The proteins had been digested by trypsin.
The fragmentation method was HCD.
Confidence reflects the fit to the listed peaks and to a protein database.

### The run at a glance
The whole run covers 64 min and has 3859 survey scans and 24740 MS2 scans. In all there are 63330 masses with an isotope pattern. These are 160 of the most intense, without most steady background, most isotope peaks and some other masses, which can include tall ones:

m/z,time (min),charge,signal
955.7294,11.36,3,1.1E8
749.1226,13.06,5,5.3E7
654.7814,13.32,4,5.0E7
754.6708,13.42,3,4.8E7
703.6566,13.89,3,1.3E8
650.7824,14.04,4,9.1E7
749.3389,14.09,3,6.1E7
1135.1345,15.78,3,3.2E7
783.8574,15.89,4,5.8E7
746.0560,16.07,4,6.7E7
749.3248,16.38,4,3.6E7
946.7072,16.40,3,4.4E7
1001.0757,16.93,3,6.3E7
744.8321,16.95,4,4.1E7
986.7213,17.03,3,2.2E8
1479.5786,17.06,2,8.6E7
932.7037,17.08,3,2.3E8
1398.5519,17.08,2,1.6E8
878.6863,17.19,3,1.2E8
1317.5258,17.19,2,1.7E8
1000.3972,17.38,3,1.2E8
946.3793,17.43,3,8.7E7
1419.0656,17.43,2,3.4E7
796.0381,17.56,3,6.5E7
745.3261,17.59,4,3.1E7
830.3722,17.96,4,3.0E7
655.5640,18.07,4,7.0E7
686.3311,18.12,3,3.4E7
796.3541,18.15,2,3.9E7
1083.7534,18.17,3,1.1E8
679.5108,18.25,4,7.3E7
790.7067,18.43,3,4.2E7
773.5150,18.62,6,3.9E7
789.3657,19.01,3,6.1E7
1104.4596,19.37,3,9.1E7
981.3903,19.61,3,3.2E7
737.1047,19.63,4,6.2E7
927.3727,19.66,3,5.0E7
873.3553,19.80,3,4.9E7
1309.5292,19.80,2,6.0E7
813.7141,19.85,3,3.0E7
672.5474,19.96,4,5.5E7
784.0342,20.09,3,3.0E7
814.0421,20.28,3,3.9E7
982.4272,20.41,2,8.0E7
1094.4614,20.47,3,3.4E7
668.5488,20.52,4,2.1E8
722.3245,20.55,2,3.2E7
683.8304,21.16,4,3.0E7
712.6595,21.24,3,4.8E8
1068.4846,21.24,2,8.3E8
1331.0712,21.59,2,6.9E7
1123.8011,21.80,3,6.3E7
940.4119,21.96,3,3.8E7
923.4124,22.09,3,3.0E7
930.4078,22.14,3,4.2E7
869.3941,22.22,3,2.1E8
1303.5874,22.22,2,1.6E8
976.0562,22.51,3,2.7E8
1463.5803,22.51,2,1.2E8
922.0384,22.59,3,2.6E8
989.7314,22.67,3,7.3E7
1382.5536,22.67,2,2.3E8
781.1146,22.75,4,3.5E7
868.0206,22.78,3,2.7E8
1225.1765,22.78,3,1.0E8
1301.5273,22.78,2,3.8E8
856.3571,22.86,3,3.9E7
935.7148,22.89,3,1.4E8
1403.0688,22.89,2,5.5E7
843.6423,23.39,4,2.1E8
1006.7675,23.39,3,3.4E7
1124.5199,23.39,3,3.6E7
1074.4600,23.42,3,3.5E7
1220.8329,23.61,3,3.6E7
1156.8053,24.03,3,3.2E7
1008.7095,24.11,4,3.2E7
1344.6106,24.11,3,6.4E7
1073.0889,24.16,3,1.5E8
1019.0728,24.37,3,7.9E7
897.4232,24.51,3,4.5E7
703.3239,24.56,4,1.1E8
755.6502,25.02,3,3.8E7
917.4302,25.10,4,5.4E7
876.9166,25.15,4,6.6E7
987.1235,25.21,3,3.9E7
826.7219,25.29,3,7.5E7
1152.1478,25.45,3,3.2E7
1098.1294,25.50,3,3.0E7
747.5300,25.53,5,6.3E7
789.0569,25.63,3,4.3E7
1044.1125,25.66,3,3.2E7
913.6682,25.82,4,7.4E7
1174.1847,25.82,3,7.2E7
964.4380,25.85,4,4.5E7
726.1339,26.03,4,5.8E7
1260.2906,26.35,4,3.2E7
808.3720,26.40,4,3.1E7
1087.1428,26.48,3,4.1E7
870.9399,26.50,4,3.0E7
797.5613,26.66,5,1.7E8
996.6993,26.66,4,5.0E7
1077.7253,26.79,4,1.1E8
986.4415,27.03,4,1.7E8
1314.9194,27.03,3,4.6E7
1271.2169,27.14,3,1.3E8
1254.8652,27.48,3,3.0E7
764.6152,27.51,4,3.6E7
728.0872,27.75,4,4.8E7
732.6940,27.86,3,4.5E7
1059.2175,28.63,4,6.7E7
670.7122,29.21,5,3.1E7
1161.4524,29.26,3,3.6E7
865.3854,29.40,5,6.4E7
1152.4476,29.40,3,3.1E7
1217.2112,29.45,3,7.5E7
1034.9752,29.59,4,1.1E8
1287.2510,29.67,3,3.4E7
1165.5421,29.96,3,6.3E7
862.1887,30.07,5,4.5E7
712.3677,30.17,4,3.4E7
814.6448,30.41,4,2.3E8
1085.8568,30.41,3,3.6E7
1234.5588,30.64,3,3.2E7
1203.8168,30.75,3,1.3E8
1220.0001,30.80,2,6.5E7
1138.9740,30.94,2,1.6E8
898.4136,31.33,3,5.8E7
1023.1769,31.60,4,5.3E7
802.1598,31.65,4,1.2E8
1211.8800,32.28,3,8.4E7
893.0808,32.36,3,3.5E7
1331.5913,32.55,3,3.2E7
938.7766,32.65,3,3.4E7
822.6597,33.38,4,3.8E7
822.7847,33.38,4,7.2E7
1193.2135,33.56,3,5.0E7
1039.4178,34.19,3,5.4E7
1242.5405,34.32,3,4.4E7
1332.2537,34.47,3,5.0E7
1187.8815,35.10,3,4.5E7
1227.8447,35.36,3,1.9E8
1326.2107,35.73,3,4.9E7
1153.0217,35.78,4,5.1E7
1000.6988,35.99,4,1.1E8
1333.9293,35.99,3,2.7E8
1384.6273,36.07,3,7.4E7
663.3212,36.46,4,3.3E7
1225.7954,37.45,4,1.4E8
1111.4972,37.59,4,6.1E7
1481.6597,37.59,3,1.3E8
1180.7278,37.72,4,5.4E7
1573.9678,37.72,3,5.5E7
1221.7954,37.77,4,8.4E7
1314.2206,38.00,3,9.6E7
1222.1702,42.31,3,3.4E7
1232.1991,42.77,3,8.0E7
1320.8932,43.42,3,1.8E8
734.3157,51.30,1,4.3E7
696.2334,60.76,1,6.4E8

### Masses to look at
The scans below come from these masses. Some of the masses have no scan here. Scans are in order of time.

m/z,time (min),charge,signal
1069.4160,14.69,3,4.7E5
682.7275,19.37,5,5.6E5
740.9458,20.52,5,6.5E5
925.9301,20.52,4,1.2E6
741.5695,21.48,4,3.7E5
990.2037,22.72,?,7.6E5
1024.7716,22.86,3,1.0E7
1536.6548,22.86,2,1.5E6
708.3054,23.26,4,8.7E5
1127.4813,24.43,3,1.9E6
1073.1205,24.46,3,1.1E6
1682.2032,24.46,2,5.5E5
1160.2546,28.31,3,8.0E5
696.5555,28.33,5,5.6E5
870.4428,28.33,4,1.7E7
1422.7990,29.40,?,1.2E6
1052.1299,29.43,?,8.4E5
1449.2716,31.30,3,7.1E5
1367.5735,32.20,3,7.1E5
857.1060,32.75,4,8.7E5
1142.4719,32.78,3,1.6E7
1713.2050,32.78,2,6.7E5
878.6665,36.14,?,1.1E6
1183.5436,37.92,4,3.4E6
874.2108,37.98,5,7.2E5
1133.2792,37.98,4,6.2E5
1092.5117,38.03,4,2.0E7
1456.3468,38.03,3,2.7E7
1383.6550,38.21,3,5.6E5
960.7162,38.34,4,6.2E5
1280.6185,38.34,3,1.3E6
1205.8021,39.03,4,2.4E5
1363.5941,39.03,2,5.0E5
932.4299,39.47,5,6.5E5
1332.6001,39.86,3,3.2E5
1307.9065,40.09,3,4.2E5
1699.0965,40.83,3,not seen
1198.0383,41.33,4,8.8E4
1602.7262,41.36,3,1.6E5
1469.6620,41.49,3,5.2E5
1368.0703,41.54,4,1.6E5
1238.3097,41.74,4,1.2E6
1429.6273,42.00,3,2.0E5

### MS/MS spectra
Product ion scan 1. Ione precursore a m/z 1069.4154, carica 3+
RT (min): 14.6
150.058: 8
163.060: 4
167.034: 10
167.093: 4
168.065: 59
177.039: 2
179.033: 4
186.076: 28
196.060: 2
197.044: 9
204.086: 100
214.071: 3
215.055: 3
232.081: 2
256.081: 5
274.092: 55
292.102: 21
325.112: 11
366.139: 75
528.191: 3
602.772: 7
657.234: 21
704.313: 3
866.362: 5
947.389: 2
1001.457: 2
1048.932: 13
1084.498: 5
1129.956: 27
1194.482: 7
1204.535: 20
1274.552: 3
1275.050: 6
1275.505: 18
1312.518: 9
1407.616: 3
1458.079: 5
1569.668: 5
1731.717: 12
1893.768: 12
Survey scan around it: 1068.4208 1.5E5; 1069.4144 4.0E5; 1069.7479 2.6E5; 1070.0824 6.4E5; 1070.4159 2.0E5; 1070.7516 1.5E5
Call: no reliable match

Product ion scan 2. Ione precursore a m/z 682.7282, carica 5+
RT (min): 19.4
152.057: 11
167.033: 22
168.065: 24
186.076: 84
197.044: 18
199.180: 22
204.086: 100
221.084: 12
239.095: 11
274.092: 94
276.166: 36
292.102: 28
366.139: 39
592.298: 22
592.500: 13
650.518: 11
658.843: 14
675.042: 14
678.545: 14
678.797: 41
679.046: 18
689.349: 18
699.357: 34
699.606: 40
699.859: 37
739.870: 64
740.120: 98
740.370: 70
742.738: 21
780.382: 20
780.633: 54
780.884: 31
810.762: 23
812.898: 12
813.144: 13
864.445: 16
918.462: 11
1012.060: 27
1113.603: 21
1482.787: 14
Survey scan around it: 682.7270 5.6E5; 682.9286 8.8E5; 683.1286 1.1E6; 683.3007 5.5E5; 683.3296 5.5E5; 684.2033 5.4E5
Call: unidentified

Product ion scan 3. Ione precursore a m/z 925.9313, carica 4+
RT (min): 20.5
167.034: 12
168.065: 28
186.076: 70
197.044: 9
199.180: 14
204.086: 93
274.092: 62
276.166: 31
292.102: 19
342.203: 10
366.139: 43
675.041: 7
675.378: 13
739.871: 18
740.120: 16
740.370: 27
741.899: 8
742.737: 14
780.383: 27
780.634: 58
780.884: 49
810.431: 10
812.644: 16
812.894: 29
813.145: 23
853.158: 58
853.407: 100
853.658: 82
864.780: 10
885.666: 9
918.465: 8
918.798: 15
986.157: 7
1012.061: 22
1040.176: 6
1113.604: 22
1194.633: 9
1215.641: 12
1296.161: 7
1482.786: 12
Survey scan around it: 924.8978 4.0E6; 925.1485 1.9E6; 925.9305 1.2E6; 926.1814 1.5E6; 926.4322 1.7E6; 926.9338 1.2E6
Call: not identified

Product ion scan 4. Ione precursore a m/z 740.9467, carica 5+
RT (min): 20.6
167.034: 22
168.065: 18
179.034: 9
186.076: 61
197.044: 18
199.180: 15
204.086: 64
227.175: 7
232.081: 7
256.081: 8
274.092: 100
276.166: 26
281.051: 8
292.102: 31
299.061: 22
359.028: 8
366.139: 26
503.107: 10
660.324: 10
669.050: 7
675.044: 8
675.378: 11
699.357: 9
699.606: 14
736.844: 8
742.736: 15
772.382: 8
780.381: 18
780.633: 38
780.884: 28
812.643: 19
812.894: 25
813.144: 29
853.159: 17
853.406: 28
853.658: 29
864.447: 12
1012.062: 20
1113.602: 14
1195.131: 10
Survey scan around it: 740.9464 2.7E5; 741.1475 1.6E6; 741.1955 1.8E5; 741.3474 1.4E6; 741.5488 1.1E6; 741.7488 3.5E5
Call: no reliable match

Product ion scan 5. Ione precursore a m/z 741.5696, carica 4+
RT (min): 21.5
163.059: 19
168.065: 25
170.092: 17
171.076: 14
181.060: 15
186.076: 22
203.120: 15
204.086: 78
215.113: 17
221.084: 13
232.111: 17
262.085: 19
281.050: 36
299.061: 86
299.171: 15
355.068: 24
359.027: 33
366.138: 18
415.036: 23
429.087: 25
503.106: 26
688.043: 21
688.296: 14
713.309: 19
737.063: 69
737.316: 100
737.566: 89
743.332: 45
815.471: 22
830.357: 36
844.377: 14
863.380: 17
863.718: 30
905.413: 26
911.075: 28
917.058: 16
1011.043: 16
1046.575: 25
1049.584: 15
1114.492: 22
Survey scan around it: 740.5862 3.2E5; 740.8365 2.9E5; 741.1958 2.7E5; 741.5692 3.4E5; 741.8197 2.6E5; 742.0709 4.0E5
Call: GGTC[Carbamidomethyl]VNM[Oxidation]PSGPHC[Carbamidomethyl]LC[Carbamidomethyl]PQHLTGNHC[Carbamidomethyl]QK, 60%
Fragment matches:
163.059: 19 unassigned
168.065: 25 unassigned
170.092: 17 unassigned
171.076: 14 unassigned
181.060: 15 unassigned
186.076: 22 unassigned
203.120: 15 unassigned
204.086: 78 unassigned
215.113: 17 unassigned
221.084: 13 unassigned
232.111: 17 unassigned
262.085: 19 unassigned
281.050: 36 unassigned
299.061: 86 unassigned
299.171: 15 unassigned
355.068: 24 unassigned
359.027: 33 unassigned
366.138: 18 unassigned
415.036: 23 unassigned
429.087: 25 unassigned
503.106: 26 unassigned
688.043: 21 unassigned
688.296: 14 unassigned
713.309: 19 unassigned
737.063: 69 parent-H2O(4+)
737.316: 100 parent-NH3(4+)
737.566: 89 parent-NH3(4+) isotope
743.332: 45 unassigned
815.471: 22 unassigned
830.357: 36 y21(3+)
844.377: 14 y7
863.380: 17 y22(3+)
863.718: 30 y22(3+) isotope
905.413: 26 unassigned
911.075: 28 unassigned
917.058: 16 unassigned
1011.043: 16 unassigned
1046.575: 25 unassigned
1049.584: 15 unassigned
1114.492: 22 y19(2+)

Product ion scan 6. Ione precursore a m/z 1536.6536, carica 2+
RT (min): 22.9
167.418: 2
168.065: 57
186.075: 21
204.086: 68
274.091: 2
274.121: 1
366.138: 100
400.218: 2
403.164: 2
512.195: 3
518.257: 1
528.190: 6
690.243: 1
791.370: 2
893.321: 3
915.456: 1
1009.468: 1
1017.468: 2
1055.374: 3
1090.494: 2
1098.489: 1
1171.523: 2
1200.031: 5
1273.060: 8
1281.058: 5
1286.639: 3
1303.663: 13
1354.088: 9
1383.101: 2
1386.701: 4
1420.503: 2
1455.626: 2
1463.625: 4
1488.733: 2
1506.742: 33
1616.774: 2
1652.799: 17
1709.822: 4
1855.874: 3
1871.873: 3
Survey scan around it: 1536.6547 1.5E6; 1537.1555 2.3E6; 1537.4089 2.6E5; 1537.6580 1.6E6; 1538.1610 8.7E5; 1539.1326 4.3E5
Call: LTQGIC[Carbamidomethyl]LEQNK plus an N-glycan near 1769 Da; its composition is open, 90%
Fragment matches:
167.418: 2 unassigned
168.065: 57 oxonium HexNAc-2H2O
186.075: 21 oxonium HexNAc-H2O
204.086: 68 oxonium HexNAc
274.091: 2 unassigned
274.121: 1 IC[Carbamidomethyl] internal
366.138: 100 oxonium HexHexNAc
400.218: 2 b4
403.164: 2 C[Carbamidomethyl]LE internal
512.195: 3 oxonium HexHexNAcFuc
518.257: 1 y4
528.190: 6 oxonium Hex2HexNAc
690.243: 1 unassigned
791.370: 2 y6
893.321: 3 unassigned
915.456: 1 b8
1009.468: 1 unassigned
1017.468: 2 Y4(2+)
1055.374: 3 unassigned
1090.494: 2 unassigned
1098.489: 1 Y5(2+)
1171.523: 2 unassigned
1200.031: 5 unassigned
1273.060: 8 unassigned
1281.058: 5 unassigned
1286.639: 3 unassigned
1303.663: 13 Y0
1354.088: 9 unassigned
1383.101: 2 unassigned
1386.701: 4 unassigned
1420.503: 2 unassigned
1455.626: 2 unassigned
1463.625: 4 unassigned
1488.733: 2 unassigned
1506.742: 33 Y1
1616.774: 2 unassigned
1652.799: 17 Y1+Fuc
1709.822: 4 Y2
1855.874: 3 Y2+Fuc
1871.873: 3 Y3

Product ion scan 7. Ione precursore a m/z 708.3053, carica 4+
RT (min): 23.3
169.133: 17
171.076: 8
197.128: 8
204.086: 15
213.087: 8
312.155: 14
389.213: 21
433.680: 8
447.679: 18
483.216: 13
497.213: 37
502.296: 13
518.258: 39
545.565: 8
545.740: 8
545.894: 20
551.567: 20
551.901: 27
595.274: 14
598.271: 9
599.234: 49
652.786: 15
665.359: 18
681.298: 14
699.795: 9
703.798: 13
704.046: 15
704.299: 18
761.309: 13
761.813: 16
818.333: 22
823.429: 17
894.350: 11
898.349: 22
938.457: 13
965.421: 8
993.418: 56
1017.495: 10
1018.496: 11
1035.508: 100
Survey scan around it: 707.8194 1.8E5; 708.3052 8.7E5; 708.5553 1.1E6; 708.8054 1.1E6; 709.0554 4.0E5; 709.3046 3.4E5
Call: ATEC[Carbamidomethyl]HHSAVPVDGC[Carbamidomethyl]NC[Carbamidomethyl]PDGTYLNQK, 99%
Fragment matches:
169.133: 17 VP-CO internal
171.076: 8 unassigned
197.128: 8 VP internal
204.086: 15 unassigned
213.087: 8 PD internal
312.155: 14 PVD internal
389.213: 21 y3
433.680: 8 unassigned
447.679: 18 b8(2+)
483.216: 13 unassigned
497.213: 37 b9(2+)
502.296: 13 y4
518.258: 39 y9(2+)
545.565: 8 unassigned
545.740: 8 b10(2+)
545.894: 20 b15(3+)
551.567: 20 unassigned
551.901: 27 unassigned
595.274: 14 b11(2+)
598.271: 9 y10(2+)
599.234: 49 unassigned
652.786: 15 b12(2+)
665.359: 18 y5
681.298: 14 b13(2+)
699.795: 9 unassigned
703.798: 13 parent-H2O(4+)
704.046: 15 parent-NH3(4+)
704.299: 18 parent-NH3(4+) isotope
761.309: 13 b14(2+)
761.813: 16 b14(2+) isotope
818.333: 22 b15(2+)
823.429: 17 y7
894.350: 11 b8
898.349: 22 b16(2+)
938.457: 13 y8
965.421: 8 a9
993.418: 56 b9
1017.495: 10 y9-H2O
1018.496: 11 y9-H2O isotope
1035.508: 100 y9

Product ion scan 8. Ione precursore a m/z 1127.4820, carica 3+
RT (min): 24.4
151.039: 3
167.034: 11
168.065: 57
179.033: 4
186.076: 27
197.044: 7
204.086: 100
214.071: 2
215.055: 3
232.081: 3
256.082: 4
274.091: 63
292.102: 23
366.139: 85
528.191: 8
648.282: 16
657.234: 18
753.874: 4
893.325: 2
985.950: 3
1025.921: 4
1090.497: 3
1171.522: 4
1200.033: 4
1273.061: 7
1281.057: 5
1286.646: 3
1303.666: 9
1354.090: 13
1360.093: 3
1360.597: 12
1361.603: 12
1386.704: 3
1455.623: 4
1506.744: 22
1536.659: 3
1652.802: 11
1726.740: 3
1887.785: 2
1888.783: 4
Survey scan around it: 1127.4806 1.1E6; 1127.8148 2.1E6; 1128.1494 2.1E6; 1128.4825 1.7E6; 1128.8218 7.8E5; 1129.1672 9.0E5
Call: none found

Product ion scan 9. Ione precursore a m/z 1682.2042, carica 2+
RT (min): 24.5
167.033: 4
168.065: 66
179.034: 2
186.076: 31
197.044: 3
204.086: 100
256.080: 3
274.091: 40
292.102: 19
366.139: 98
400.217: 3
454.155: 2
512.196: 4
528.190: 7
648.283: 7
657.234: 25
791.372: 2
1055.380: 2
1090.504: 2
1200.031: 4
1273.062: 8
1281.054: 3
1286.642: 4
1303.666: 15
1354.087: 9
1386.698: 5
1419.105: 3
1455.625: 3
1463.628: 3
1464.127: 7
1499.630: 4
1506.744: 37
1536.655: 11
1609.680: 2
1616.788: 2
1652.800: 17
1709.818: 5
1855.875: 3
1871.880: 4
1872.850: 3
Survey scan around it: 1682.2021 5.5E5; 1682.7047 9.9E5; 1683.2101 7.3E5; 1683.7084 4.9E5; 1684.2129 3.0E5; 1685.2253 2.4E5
Call: LTQGIC[Carbamidomethyl]LEQN[Glycan:HexNAc4Hex5Fuc1NeuAc1]K, 90%
Fragment matches:
167.033: 4 unassigned
168.065: 66 oxonium HexNAc-2H2O
179.034: 2 unassigned
186.076: 31 oxonium HexNAc-H2O
197.044: 3 unassigned
204.086: 100 oxonium HexNAc
256.080: 3 unassigned
274.091: 40 oxonium NeuAc-H2O
292.102: 19 oxonium NeuAc
366.139: 98 oxonium HexHexNAc
400.217: 3 b4
454.155: 2 unassigned
512.196: 4 oxonium HexHexNAcFuc
528.190: 7 oxonium Hex2HexNAc
648.283: 7 unassigned
657.234: 25 oxonium HexHexNAcNeuAc
791.372: 2 y6
1055.380: 2 unassigned
1090.504: 2 unassigned
1200.031: 4 unassigned
1273.062: 8 unassigned
1281.054: 3 unassigned
1286.642: 4 unassigned
1303.666: 15 Y0
1354.087: 9 unassigned
1386.698: 5 unassigned
1419.105: 3 unassigned
1455.625: 3 unassigned
1463.628: 3 unassigned
1464.127: 7 unassigned
1499.630: 4 unassigned
1506.744: 37 Y1
1536.655: 11 unassigned
1609.680: 2 unassigned
1616.788: 2 unassigned
1652.800: 17 Y1+Fuc
1709.818: 5 Y2
1855.875: 3 Y2+Fuc
1871.880: 4 Y3
1872.850: 3 unassigned

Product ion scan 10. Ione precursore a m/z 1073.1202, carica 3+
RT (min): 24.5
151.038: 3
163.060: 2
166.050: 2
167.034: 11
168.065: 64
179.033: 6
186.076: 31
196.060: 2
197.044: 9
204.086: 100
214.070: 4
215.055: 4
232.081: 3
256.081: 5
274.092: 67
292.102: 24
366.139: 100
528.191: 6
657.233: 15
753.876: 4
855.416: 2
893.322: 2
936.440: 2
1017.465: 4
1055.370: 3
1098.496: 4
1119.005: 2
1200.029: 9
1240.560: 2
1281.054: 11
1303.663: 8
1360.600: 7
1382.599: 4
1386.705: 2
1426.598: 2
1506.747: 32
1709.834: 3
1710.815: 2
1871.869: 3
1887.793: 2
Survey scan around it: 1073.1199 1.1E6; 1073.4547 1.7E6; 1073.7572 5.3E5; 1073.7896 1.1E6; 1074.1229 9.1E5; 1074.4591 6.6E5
Call: unassigned

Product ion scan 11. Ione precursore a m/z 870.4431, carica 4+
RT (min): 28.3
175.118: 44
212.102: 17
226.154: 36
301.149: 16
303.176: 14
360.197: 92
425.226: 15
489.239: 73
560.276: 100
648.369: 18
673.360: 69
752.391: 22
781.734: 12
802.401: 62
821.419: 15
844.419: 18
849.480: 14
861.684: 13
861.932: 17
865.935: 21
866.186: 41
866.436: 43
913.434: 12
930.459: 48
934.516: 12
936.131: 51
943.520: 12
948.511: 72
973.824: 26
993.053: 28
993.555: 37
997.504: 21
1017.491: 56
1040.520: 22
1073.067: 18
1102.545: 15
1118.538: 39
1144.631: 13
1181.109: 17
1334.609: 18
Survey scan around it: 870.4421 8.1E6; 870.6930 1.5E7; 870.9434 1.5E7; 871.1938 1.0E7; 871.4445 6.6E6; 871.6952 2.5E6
Call: ASAAPKPEPVPVQKPTVTSVC[Carbamidomethyl]SETSQELAEGQR, 99%
Fragment matches:
175.118: 44 y1
212.102: 17 b3-H2O
226.154: 36 PK internal
301.149: 16 b4
303.176: 14 y2
360.197: 92 y3
425.226: 15 b9(2+)
489.239: 73 y4
560.276: 100 y5
648.369: 18 PKPEPV internal
673.360: 69 y6
752.391: 22 b8
781.734: 12 unassigned
802.401: 62 y7
821.419: 15 b24(3+)
844.419: 18 y23(3+)
849.480: 14 b17(2+)
861.684: 13 unassigned
861.932: 17 unassigned
865.935: 21 parent-H2O(4+)
866.186: 41 parent-NH3(4+)
866.436: 43 parent-NH3(4+) isotope
913.434: 12 y8-NH3
930.459: 48 y8
934.516: 12 b19-H2O(2+)
936.131: 51 b27(3+)
943.520: 12 b19(2+)
948.511: 72 b10
973.824: 26 b28(3+)
993.053: 28 b20(2+)
993.555: 37 b20(2+) isotope
997.504: 21 b29(3+)
1017.491: 56 y9
1040.520: 22 b30(3+)
1073.067: 18 b21(2+)
1102.545: 15 unassigned
1118.538: 39 y10
1144.631: 13 b12
1181.109: 17 b23(2+)
1334.609: 18 y12

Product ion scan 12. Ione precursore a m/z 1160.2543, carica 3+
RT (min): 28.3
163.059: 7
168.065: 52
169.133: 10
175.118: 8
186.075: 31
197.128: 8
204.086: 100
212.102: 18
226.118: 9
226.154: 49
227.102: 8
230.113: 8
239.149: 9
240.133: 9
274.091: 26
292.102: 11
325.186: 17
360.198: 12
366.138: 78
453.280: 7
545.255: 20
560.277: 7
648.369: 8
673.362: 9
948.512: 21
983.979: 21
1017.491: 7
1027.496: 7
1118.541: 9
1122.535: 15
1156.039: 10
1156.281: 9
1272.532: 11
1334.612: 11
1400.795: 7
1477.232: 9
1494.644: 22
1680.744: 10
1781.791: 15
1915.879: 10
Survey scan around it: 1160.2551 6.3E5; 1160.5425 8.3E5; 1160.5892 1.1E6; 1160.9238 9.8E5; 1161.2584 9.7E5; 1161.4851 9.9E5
Same neutral mass as scan 11, in a different charge state and at about the same time. The peaks in common include that scan's b10, y1, y3, y5, y6, y9, y10 and y12.
Call: ASAAPKPEPVPVQKPTVTSVC[Carbamidomethyl]SETSQELAEGQR, 90%
Fragment matches:
163.059: 7 unassigned
168.065: 52 unassigned
169.133: 10 unassigned
175.118: 8 y1
186.075: 31 unassigned
197.128: 8 unassigned
204.086: 100 unassigned
212.102: 18 b3-H2O
226.118: 9 unassigned
226.154: 49 unassigned
227.102: 8 unassigned
230.113: 8 b3
239.149: 9 unassigned
240.133: 9 AAP internal
274.091: 26 unassigned
292.102: 11 unassigned
325.186: 17 PVQ internal
360.198: 12 y3
366.138: 78 unassigned
453.280: 7 PVQK internal
545.255: 20 unassigned
560.277: 7 y5
648.369: 8 PKPEPV internal
673.362: 9 y6
948.512: 21 b10
983.979: 21 unassigned
1017.491: 7 y9
1027.496: 7 unassigned
1118.541: 9 y10
1122.535: 15 unassigned
1156.039: 10 unassigned
1156.281: 9 unassigned
1272.532: 11 unassigned
1334.612: 11 y12
1400.795: 7 b14
1477.232: 9 y27(2+)
1494.644: 22 y13
1680.744: 10 y15
1781.791: 15 y16
1915.879: 10 unassigned

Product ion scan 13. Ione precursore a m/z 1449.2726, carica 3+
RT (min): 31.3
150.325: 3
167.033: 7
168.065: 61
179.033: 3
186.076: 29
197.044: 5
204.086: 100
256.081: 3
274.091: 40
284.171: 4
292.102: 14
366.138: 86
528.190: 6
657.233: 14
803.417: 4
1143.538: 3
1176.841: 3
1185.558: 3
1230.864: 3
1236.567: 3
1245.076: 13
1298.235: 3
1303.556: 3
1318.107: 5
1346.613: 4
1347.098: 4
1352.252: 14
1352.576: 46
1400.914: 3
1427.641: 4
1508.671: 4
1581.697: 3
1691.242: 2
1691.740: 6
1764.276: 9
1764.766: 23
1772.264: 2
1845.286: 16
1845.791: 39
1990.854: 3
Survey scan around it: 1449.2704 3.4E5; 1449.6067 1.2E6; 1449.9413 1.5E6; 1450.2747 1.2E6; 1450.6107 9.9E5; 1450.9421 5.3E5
Call: no reliable match

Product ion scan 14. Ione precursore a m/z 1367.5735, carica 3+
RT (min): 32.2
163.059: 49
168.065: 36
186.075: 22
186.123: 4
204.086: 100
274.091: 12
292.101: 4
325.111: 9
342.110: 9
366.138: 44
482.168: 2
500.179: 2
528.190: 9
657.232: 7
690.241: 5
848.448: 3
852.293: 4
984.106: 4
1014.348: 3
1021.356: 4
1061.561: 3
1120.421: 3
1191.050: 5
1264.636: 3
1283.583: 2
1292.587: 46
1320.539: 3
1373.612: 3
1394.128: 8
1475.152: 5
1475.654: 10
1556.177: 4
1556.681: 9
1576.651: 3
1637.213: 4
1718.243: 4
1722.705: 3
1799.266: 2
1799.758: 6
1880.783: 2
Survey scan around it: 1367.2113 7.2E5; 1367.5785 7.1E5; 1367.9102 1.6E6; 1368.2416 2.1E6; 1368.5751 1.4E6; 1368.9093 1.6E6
Call: not identified

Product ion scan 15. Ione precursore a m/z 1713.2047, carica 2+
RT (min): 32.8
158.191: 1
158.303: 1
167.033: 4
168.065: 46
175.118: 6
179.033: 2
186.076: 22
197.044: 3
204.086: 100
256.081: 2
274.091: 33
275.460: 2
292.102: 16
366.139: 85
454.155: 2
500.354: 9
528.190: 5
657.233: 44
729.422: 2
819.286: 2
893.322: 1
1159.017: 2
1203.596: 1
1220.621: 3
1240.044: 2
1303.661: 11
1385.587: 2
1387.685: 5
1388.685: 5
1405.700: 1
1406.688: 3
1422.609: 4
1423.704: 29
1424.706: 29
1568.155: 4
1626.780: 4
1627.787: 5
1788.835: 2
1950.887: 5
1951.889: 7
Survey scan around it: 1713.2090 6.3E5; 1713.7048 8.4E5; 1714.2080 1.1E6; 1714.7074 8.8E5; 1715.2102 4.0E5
Call: N[Glycan:HexNAc4Hex5NeuAc2]FTENDLLVR, 90%
Fragment matches:
158.191: 1 unassigned
158.303: 1 unassigned
167.033: 4 unassigned
168.065: 46 oxonium HexNAc-2H2O
175.118: 6 y1
179.033: 2 unassigned
186.076: 22 oxonium HexNAc-H2O
197.044: 3 unassigned
204.086: 100 oxonium HexNAc
256.081: 2 unassigned
274.091: 33 oxonium NeuAc-H2O
275.460: 2 unassigned
292.102: 16 oxonium NeuAc
366.139: 85 oxonium HexHexNAc
454.155: 2 unassigned
500.354: 9 y4
528.190: 5 oxonium Hex2HexNAc
657.233: 44 oxonium HexHexNAcNeuAc
729.422: 2 y6
819.286: 2 unassigned
893.322: 1 unassigned
1159.017: 2 unassigned
1203.596: 1 unassigned
1220.621: 3 Y0
1240.044: 2 unassigned
1303.661: 11 unassigned
1385.587: 2 unassigned
1387.685: 5 unassigned
1388.685: 5 unassigned
1405.700: 1 unassigned
1406.688: 3 unassigned
1422.609: 4 unassigned
1423.704: 29 Y1
1424.706: 29 Y1 isotope
1568.155: 4 unassigned
1626.780: 4 Y2
1627.787: 5 Y2 isotope
1788.835: 2 Y3
1950.887: 5 Y4
1951.889: 7 Y4 isotope

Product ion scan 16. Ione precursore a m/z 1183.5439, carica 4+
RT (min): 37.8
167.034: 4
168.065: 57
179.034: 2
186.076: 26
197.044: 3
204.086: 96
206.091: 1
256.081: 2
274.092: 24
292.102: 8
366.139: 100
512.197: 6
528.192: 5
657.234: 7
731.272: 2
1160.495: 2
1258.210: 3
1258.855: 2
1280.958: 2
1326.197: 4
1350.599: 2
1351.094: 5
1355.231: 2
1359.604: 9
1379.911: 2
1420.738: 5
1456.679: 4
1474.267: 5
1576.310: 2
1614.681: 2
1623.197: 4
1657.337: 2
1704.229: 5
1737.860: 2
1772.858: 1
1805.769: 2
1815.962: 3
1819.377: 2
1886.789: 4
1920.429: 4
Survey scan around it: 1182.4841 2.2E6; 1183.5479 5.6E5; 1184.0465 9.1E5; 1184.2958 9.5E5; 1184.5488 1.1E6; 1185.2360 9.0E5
Call: unknown

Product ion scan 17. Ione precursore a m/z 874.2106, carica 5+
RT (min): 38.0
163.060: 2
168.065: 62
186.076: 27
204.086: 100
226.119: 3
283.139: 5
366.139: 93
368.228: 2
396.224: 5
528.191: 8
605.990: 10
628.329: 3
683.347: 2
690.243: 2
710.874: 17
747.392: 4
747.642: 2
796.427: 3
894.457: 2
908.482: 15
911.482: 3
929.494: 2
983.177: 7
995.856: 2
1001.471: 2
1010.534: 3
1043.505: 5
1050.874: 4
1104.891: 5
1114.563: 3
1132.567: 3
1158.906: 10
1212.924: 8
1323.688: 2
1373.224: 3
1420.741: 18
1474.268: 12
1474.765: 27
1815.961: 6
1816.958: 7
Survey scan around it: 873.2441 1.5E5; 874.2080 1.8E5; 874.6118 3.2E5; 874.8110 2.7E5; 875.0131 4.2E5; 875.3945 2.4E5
Call: IADTN[Glycan:HexNAc4Hex5]ITSIPQGLPPSLTELHLDGNK, 90%
Fragment matches:
163.060: 2 unassigned
168.065: 62 oxonium HexNAc-2H2O
186.076: 27 oxonium HexNAc-H2O
204.086: 100 oxonium HexNAc
226.119: 3 PQ internal
283.139: 5 PQG internal
366.139: 93 oxonium HexHexNAc
368.228: 2 unassigned
396.224: 5 IPQG internal
528.191: 8 oxonium Hex2HexNAc
605.990: 10 y17(3+)
628.329: 3 b6
683.347: 2 y6
690.243: 2 unassigned
710.874: 17 y13(2+)
747.392: 4 unassigned
747.642: 2 unassigned
796.427: 3 y7
894.457: 2 unassigned
908.482: 15 y17(2+)
911.482: 3 b9-H2O
929.494: 2 b9
983.177: 7 Y1(3+)
995.856: 2 unassigned
1001.471: 2 unassigned
1010.534: 3 unassigned
1043.505: 5 unassigned
1050.874: 4 Y2(3+)
1104.891: 5 Y3(3+)
1114.563: 3 unassigned
1132.567: 3 unassigned
1158.906: 10 Y4(3+)
1212.924: 8 Y5(3+)
1323.688: 2 y12
1373.224: 3 unassigned
1420.741: 18 y13
1474.268: 12 Y1(2+)
1474.765: 27 Y1(2+) isotope
1815.961: 6 y17
1816.958: 7 y17 isotope

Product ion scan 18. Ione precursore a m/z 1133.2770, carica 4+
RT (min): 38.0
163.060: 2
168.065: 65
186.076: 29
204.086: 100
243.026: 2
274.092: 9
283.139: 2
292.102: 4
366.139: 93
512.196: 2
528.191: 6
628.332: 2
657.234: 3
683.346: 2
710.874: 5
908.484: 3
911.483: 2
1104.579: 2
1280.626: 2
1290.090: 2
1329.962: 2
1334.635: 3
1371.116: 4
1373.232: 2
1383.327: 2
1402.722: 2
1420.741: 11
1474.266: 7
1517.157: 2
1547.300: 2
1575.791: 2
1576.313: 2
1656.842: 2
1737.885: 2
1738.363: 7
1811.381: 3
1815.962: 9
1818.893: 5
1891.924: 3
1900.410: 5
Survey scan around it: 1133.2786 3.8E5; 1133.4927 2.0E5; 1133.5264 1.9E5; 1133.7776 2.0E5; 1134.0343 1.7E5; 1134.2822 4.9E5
Call: unassigned

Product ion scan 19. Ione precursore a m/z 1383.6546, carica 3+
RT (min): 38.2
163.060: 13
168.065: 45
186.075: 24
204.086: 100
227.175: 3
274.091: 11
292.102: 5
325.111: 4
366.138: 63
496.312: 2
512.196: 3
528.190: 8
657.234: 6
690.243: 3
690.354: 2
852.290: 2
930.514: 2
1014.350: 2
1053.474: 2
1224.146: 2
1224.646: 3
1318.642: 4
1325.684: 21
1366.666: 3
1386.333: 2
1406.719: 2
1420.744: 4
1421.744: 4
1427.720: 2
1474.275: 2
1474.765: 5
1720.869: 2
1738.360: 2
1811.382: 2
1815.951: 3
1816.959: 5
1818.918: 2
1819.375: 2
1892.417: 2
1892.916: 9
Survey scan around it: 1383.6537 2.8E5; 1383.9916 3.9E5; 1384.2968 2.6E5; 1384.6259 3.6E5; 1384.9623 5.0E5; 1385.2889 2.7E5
Call: not identified

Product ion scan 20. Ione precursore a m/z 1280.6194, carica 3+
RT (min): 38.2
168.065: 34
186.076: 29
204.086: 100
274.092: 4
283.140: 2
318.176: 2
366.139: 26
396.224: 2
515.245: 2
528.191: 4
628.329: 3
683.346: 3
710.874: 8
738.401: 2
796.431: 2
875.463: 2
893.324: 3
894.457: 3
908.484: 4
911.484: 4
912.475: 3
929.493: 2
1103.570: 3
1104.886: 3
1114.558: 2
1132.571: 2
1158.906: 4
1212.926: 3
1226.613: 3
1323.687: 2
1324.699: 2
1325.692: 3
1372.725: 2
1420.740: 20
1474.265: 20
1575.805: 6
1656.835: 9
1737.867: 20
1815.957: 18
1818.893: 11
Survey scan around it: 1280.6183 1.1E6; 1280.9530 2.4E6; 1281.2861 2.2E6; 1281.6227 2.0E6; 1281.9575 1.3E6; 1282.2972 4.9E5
Call: IADTNITSIPQGLPPSLTELHLDGNK plus an N-glycan near 1095 Da; its composition is open, 90%
Fragment matches:
168.065: 34 oxonium HexNAc-2H2O
186.076: 29 oxonium HexNAc-H2O
204.086: 100 oxonium HexNAc
274.092: 4 unassigned
283.140: 2 PQG internal
318.176: 2 y3
366.139: 26 oxonium HexHexNAc
396.224: 2 IPQG internal
515.245: 2 b5
528.191: 4 oxonium Hex2HexNAc
628.329: 3 b6
683.346: 3 y6
710.874: 8 y13(2+)
738.401: 2 unassigned
796.431: 2 y7
875.463: 2 unassigned
893.324: 3 unassigned
894.457: 3 unassigned
908.484: 4 y17(2+)
911.484: 4 b9-H2O
912.475: 3 unassigned
929.493: 2 b9
1103.570: 3 unassigned
1104.886: 3 Y3(3+)
1114.558: 2 unassigned
1132.571: 2 unassigned
1158.906: 4 Y4(3+)
1212.926: 3 Y5(3+)
1226.613: 3 unassigned
1323.687: 2 y12
1324.699: 2 b13
1325.692: 3 b13 isotope
1372.725: 2 Y0(2+)
1420.740: 20 y13
1474.265: 20 Y1(2+)
1575.805: 6 Y2(2+)
1656.835: 9 Y3(2+)
1737.867: 20 Y4(2+)
1815.957: 18 y17
1818.893: 11 Y5(2+)

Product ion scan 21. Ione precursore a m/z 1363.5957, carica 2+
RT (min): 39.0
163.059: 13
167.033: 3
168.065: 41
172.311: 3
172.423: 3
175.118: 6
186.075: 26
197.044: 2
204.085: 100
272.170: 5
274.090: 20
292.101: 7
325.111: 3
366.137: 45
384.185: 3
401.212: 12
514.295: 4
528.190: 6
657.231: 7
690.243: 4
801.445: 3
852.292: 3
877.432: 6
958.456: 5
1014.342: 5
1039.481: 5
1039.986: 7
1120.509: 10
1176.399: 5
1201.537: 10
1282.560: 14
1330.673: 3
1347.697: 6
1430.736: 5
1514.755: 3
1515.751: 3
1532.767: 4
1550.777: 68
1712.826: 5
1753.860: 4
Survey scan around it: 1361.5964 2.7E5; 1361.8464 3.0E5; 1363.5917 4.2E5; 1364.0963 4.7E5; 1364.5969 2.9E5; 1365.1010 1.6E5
Call: FVNWSSLLPER with an N-glycan of about 1378 Da, composition not settled, 90%
Fragment matches:
163.059: 13 unassigned
167.033: 3 unassigned
168.065: 41 oxonium HexNAc-2H2O
172.311: 3 unassigned
172.423: 3 unassigned
175.118: 6 y1
186.075: 26 oxonium HexNAc-H2O
197.044: 2 unassigned
204.085: 100 oxonium HexNAc
272.170: 5 unassigned
274.090: 20 unassigned
292.101: 7 unassigned
325.111: 3 unassigned
366.137: 45 oxonium HexHexNAc
384.185: 3 y3-NH3
401.212: 12 y3
514.295: 4 y4
528.190: 6 oxonium Hex2HexNAc
657.231: 7 unassigned
690.243: 4 unassigned
801.445: 3 y7
852.292: 3 unassigned
877.432: 6 Y2(2+)
958.456: 5 Y3(2+)
1014.342: 5 unassigned
1039.481: 5 Y4(2+)
1039.986: 7 Y4(2+) isotope
1120.509: 10 Y5(2+)
1176.399: 5 unassigned
1201.537: 10 unassigned
1282.560: 14 unassigned
1330.673: 3 unassigned
1347.697: 6 Y0
1430.736: 5 unassigned
1514.755: 3 unassigned
1515.751: 3 unassigned
1532.767: 4 unassigned
1550.777: 68 Y1
1712.826: 5 unassigned
1753.860: 4 Y2

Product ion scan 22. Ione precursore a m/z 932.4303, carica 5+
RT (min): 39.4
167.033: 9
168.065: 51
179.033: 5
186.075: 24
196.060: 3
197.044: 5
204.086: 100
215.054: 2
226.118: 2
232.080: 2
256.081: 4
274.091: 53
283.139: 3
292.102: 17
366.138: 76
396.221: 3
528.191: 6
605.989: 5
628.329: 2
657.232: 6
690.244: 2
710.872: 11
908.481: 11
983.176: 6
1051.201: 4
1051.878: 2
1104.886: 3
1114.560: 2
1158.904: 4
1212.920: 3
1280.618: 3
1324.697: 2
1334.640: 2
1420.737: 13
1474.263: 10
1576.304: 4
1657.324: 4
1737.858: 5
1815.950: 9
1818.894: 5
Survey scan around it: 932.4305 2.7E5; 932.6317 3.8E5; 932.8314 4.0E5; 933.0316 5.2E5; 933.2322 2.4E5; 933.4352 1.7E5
Call: not identified

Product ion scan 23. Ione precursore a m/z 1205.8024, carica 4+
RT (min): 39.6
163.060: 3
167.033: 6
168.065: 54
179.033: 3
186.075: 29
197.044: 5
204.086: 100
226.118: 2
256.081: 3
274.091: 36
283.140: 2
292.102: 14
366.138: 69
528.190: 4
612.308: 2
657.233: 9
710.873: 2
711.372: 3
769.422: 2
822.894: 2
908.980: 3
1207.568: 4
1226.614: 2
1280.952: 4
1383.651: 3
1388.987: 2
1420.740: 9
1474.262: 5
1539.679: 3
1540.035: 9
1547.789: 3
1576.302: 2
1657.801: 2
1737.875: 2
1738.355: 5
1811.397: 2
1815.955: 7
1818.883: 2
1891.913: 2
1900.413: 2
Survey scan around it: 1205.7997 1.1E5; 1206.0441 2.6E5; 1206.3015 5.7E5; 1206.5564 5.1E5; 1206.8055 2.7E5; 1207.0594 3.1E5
Call: unknown

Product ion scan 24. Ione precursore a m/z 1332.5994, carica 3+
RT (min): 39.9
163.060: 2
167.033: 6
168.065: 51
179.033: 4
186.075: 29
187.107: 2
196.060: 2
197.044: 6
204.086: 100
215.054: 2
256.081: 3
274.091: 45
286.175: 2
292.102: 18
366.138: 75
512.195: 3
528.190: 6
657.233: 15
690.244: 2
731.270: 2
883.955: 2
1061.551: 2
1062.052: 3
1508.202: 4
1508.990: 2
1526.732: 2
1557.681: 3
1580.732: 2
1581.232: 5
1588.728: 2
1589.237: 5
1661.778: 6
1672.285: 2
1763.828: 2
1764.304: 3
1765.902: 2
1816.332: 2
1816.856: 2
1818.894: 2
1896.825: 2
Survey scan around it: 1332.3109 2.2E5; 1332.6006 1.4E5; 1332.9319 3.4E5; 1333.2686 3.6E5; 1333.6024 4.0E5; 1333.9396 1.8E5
Call: unidentified

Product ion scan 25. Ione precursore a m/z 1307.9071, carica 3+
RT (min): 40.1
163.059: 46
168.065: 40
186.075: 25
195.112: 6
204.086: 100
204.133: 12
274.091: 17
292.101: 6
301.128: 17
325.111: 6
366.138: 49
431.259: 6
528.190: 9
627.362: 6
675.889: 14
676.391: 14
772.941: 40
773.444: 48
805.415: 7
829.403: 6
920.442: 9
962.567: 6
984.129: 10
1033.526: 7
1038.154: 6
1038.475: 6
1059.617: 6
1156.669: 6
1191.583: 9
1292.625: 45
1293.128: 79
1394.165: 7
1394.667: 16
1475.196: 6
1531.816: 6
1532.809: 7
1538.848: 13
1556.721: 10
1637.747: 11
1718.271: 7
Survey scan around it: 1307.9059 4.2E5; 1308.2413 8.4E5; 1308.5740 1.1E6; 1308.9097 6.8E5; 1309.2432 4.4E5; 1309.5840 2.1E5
Call: YHYNASLLDGTLLDSTWNLGK with an N-glycan of about 1541 Da, composition not settled, 90%
Fragment matches:
163.059: 46 unassigned
168.065: 40 oxonium HexNAc-2H2O
186.075: 25 oxonium HexNAc-H2O
195.112: 6 unassigned
204.086: 100 oxonium HexNAc
204.133: 12 y2
274.091: 17 unassigned
292.101: 6 unassigned
301.128: 17 b2
325.111: 6 unassigned
366.138: 49 oxonium HexHexNAc
431.259: 6 y4
528.190: 9 oxonium Hex2HexNAc
627.362: 6 unassigned
675.889: 14 unassigned
676.391: 14 unassigned
772.941: 40 unassigned
773.444: 48 unassigned
805.415: 7 y7
829.403: 6 unassigned
920.442: 9 y8
962.567: 6 unassigned
984.129: 10 unassigned
1033.526: 7 y9
1038.154: 6 unassigned
1038.475: 6 unassigned
1059.617: 6 unassigned
1156.669: 6 unassigned
1191.583: 9 unassigned
1292.625: 45 Y1(2+)
1293.128: 79 Y1(2+) isotope
1394.165: 7 Y2(2+)
1394.667: 16 Y2(2+) isotope
1475.196: 6 Y3(2+)
1531.816: 6 unassigned
1532.809: 7 unassigned
1538.848: 13 unassigned
1556.721: 10 unassigned
1637.747: 11 unassigned
1718.271: 7 unassigned

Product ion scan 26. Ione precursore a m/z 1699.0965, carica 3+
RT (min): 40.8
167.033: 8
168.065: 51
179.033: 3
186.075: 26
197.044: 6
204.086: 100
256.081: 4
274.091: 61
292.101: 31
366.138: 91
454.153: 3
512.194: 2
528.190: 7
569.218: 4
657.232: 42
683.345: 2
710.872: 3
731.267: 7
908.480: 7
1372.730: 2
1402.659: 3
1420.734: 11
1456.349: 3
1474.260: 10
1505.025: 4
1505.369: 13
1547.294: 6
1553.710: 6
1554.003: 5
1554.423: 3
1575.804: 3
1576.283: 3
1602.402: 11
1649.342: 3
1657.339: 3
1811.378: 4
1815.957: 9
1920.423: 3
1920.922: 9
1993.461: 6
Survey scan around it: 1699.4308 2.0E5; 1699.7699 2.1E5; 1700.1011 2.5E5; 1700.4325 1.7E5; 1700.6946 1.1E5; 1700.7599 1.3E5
Call: unidentified

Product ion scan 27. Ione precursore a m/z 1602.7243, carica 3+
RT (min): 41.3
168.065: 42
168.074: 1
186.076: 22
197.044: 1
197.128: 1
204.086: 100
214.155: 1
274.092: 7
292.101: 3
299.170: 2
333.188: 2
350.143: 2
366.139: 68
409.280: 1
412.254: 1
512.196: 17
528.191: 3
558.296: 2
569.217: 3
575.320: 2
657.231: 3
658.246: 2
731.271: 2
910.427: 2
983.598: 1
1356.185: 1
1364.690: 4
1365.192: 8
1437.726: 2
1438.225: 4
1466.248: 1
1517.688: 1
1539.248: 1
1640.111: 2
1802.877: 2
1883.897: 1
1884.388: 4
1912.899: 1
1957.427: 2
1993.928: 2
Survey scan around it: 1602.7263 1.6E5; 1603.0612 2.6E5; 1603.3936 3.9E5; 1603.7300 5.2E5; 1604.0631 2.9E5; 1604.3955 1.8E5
Call: QIGLYPVLVIDSSGYVNPNYTGR carrying about 2280 Da of N-glycan of unsettled composition, taking the precursor as the M+1 isotope peak, 90%
Fragment matches:
168.065: 42 oxonium HexNAc-2H2O
168.074: 1 unassigned
186.076: 22 oxonium HexNAc-H2O
197.044: 1 unassigned
197.128: 1 PV internal
204.086: 100 oxonium HexNAc
214.155: 1 a2
274.092: 7 unassigned
292.101: 3 unassigned
299.170: 2 b3
333.188: 2 y3
350.143: 2 unassigned
366.139: 68 oxonium HexHexNAc
409.280: 1 PVLV internal
412.254: 1 b4
512.196: 17 oxonium HexHexNAcFuc
528.191: 3 oxonium Hex2HexNAc
558.296: 2 b5-NH3
569.217: 3 unassigned
575.320: 2 b5
657.231: 3 unassigned
658.246: 2 unassigned
731.271: 2 unassigned
910.427: 2 unassigned
983.598: 1 b9
1356.185: 1 unassigned
1364.690: 4 Y1(2+)
1365.192: 8 Y1(2+) isotope
1437.726: 2 Y1+Fuc(2+)
1438.225: 4 Y1+Fuc(2+) isotope
1466.248: 1 Y2(2+)
1517.688: 1 unassigned
1539.248: 1 Y2+Fuc(2+)
1640.111: 2 unassigned
1802.877: 2 unassigned
1883.897: 1 unassigned
1884.388: 4 unassigned
1912.899: 1 unassigned
1957.427: 2 unassigned
1993.928: 2 unassigned

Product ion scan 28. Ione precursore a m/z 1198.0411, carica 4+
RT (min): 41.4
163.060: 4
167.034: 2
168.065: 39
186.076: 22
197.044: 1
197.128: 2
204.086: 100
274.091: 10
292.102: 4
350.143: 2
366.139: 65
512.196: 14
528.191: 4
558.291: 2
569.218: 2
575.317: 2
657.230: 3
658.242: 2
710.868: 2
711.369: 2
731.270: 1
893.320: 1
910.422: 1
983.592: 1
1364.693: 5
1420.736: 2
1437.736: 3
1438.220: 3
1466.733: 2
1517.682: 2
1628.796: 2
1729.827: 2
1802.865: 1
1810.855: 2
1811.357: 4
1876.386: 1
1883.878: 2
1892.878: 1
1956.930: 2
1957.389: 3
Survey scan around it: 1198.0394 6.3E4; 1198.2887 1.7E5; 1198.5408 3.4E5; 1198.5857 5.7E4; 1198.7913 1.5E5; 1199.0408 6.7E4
Call: no confident match

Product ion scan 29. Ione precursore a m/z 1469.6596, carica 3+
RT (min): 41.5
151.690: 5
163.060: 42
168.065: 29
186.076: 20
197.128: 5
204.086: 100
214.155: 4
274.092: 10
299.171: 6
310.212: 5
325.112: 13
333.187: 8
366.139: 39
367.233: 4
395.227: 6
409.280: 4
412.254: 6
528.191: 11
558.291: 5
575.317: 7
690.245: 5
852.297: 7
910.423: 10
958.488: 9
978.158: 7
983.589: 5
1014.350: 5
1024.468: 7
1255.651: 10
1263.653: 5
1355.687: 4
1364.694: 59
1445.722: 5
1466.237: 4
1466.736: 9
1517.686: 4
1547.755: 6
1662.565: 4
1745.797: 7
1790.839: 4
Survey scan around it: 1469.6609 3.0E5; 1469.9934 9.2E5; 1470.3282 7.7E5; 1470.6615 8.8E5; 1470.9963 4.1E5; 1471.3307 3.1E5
Call: QIGLYPVLVIDSSGYVNPNYTGR with an N-glycan of about 1882 Da, composition not settled, 90%
Fragment matches:
151.690: 5 unassigned
163.060: 42 unassigned
168.065: 29 oxonium HexNAc-2H2O
186.076: 20 oxonium HexNAc-H2O
197.128: 5 PV internal
204.086: 100 oxonium HexNAc
214.155: 4 a2
274.092: 10 oxonium NeuAc-H2O
299.171: 6 b3
310.212: 5 PVL internal
325.112: 13 unassigned
333.187: 8 y3
366.139: 39 oxonium HexHexNAc
367.233: 4 unassigned
395.227: 6 b4-NH3
409.280: 4 PVLV internal
412.254: 6 b4
528.191: 11 oxonium Hex2HexNAc
558.291: 5 b5-NH3
575.317: 7 b5
690.245: 5 unassigned
852.297: 7 unassigned
910.423: 10 unassigned
958.488: 9 unassigned
978.158: 7 unassigned
983.589: 5 b9
1014.350: 5 unassigned
1024.468: 7 unassigned
1255.651: 10 unassigned
1263.653: 5 unassigned
1355.687: 4 unassigned
1364.694: 59 Y1(2+)
1445.722: 5 unassigned
1466.237: 4 Y2(2+)
1466.736: 9 Y2(2+) isotope
1517.686: 4 unassigned
1547.755: 6 unassigned
1662.565: 4 unassigned
1745.797: 7 unassigned
1790.839: 4 unassigned

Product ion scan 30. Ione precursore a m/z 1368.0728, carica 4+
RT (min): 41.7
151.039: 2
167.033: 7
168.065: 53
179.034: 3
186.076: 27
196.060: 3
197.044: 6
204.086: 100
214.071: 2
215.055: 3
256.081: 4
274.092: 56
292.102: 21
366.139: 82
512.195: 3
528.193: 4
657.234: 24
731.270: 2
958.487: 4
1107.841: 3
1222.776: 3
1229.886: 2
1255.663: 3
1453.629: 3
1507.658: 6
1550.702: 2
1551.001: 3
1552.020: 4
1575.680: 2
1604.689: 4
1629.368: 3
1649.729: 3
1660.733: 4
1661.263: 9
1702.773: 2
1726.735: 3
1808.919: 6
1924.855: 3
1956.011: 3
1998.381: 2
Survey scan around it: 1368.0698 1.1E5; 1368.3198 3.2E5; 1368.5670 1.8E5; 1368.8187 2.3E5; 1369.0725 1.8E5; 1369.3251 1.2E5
Call: unidentified

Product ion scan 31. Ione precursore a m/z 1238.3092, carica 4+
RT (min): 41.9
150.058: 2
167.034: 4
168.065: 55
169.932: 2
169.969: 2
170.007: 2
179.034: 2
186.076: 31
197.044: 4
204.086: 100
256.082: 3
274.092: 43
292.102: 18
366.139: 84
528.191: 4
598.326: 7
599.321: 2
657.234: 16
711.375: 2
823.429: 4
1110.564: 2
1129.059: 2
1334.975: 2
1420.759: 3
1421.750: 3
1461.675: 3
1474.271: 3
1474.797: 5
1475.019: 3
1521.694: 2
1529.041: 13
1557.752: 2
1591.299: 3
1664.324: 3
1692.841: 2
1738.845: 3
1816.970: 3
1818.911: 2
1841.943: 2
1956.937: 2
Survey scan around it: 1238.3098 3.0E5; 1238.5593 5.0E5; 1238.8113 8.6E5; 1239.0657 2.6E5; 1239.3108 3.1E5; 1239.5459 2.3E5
Call: none found

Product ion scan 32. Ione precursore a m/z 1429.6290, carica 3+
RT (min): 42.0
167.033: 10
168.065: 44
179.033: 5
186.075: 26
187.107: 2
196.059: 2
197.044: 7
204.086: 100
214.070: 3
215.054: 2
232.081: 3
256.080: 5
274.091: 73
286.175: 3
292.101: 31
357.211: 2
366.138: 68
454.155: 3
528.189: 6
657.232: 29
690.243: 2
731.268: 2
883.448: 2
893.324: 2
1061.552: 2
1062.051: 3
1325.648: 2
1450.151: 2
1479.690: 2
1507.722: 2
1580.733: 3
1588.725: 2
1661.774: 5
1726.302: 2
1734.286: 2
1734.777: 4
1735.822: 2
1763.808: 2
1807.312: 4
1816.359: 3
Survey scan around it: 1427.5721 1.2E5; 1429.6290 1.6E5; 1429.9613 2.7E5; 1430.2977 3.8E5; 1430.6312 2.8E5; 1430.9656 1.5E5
Call: no reliable match

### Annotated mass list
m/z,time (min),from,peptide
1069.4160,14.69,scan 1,unassigned
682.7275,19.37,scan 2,unassigned
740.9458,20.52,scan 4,unassigned
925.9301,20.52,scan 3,unassigned
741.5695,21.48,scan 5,GGTC[Carbamidomethyl]VNM[Oxidation]PSGPHC[Carbamidomethyl]LC[Carbamidomethyl]PQHLTGNHC[Carbamidomethyl]QK (uncertain)
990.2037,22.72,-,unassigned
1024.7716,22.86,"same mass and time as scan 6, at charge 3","LTQGIC[Carbamidomethyl]LEQNK with an N-glycan of about 1769 Da, composition not settled"
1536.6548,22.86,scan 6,LTQGIC[Carbamidomethyl]LEQNK plus an N-glycan near 1769 Da; its composition is open
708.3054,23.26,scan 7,ATEC[Carbamidomethyl]HHSAVPVDGC[Carbamidomethyl]NC[Carbamidomethyl]PDGTYLNQK
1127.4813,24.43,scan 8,unassigned
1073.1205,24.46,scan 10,unassigned
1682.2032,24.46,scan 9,LTQGIC[Carbamidomethyl]LEQN[Glycan:HexNAc4Hex5Fuc1NeuAc1]K
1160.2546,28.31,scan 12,ASAAPKPEPVPVQKPTVTSVC[Carbamidomethyl]SETSQELAEGQR
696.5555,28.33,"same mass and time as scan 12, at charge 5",ASAAPKPEPVPVQKPTVTSVC[Carbamidomethyl]SETSQELAEGQR
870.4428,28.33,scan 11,ASAAPKPEPVPVQKPTVTSVC[Carbamidomethyl]SETSQELAEGQR
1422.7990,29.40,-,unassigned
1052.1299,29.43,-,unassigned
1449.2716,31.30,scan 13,unassigned
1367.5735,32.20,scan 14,unassigned
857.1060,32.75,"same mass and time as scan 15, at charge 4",N[Glycan:HexNAc4Hex5NeuAc2]FTENDLLVR
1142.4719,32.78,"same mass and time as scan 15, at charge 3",N[Glycan:HexNAc4Hex5NeuAc2]FTENDLLVR
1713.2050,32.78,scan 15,N[Glycan:HexNAc4Hex5NeuAc2]FTENDLLVR
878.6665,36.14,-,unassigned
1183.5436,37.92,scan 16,unassigned
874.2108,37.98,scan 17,IADTN[Glycan:HexNAc4Hex5]ITSIPQGLPPSLTELHLDGNK
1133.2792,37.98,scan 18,unassigned
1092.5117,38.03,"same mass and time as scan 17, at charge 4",IADTN[Glycan:HexNAc4Hex5]ITSIPQGLPPSLTELHLDGNK
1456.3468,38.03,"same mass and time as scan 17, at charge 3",IADTN[Glycan:HexNAc4Hex5]ITSIPQGLPPSLTELHLDGNK
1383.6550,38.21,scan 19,unassigned
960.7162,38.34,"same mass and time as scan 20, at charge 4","IADTNITSIPQGLPPSLTELHLDGNK with an N-glycan of about 1095 Da, composition not settled"
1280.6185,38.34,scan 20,"IADTNITSIPQGLPPSLTELHLDGNK, glycosylated (about 1095 Da of glycan, composition uncertain)"
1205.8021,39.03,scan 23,unassigned
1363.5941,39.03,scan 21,"FVNWSSLLPER, glycosylated (about 1378 Da of glycan, composition uncertain)"
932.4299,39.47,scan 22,unassigned
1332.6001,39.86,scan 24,unassigned
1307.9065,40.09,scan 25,"YHYNASLLDGTLLDSTWNLGK, glycosylated (about 1541 Da of glycan, composition uncertain)"
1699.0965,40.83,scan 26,unassigned
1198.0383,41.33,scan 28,unassigned
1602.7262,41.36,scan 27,"QIGLYPVLVIDSSGYVNPNYTGR, glycosylated (about 2280 Da of glycan, composition uncertain), taking the precursor as the M+1 isotope peak"
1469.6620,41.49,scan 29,QIGLYPVLVIDSSGYVNPNYTGR plus an N-glycan near 1882 Da; its composition is open
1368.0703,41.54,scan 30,unassigned
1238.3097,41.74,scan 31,unassigned
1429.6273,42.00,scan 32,unassigned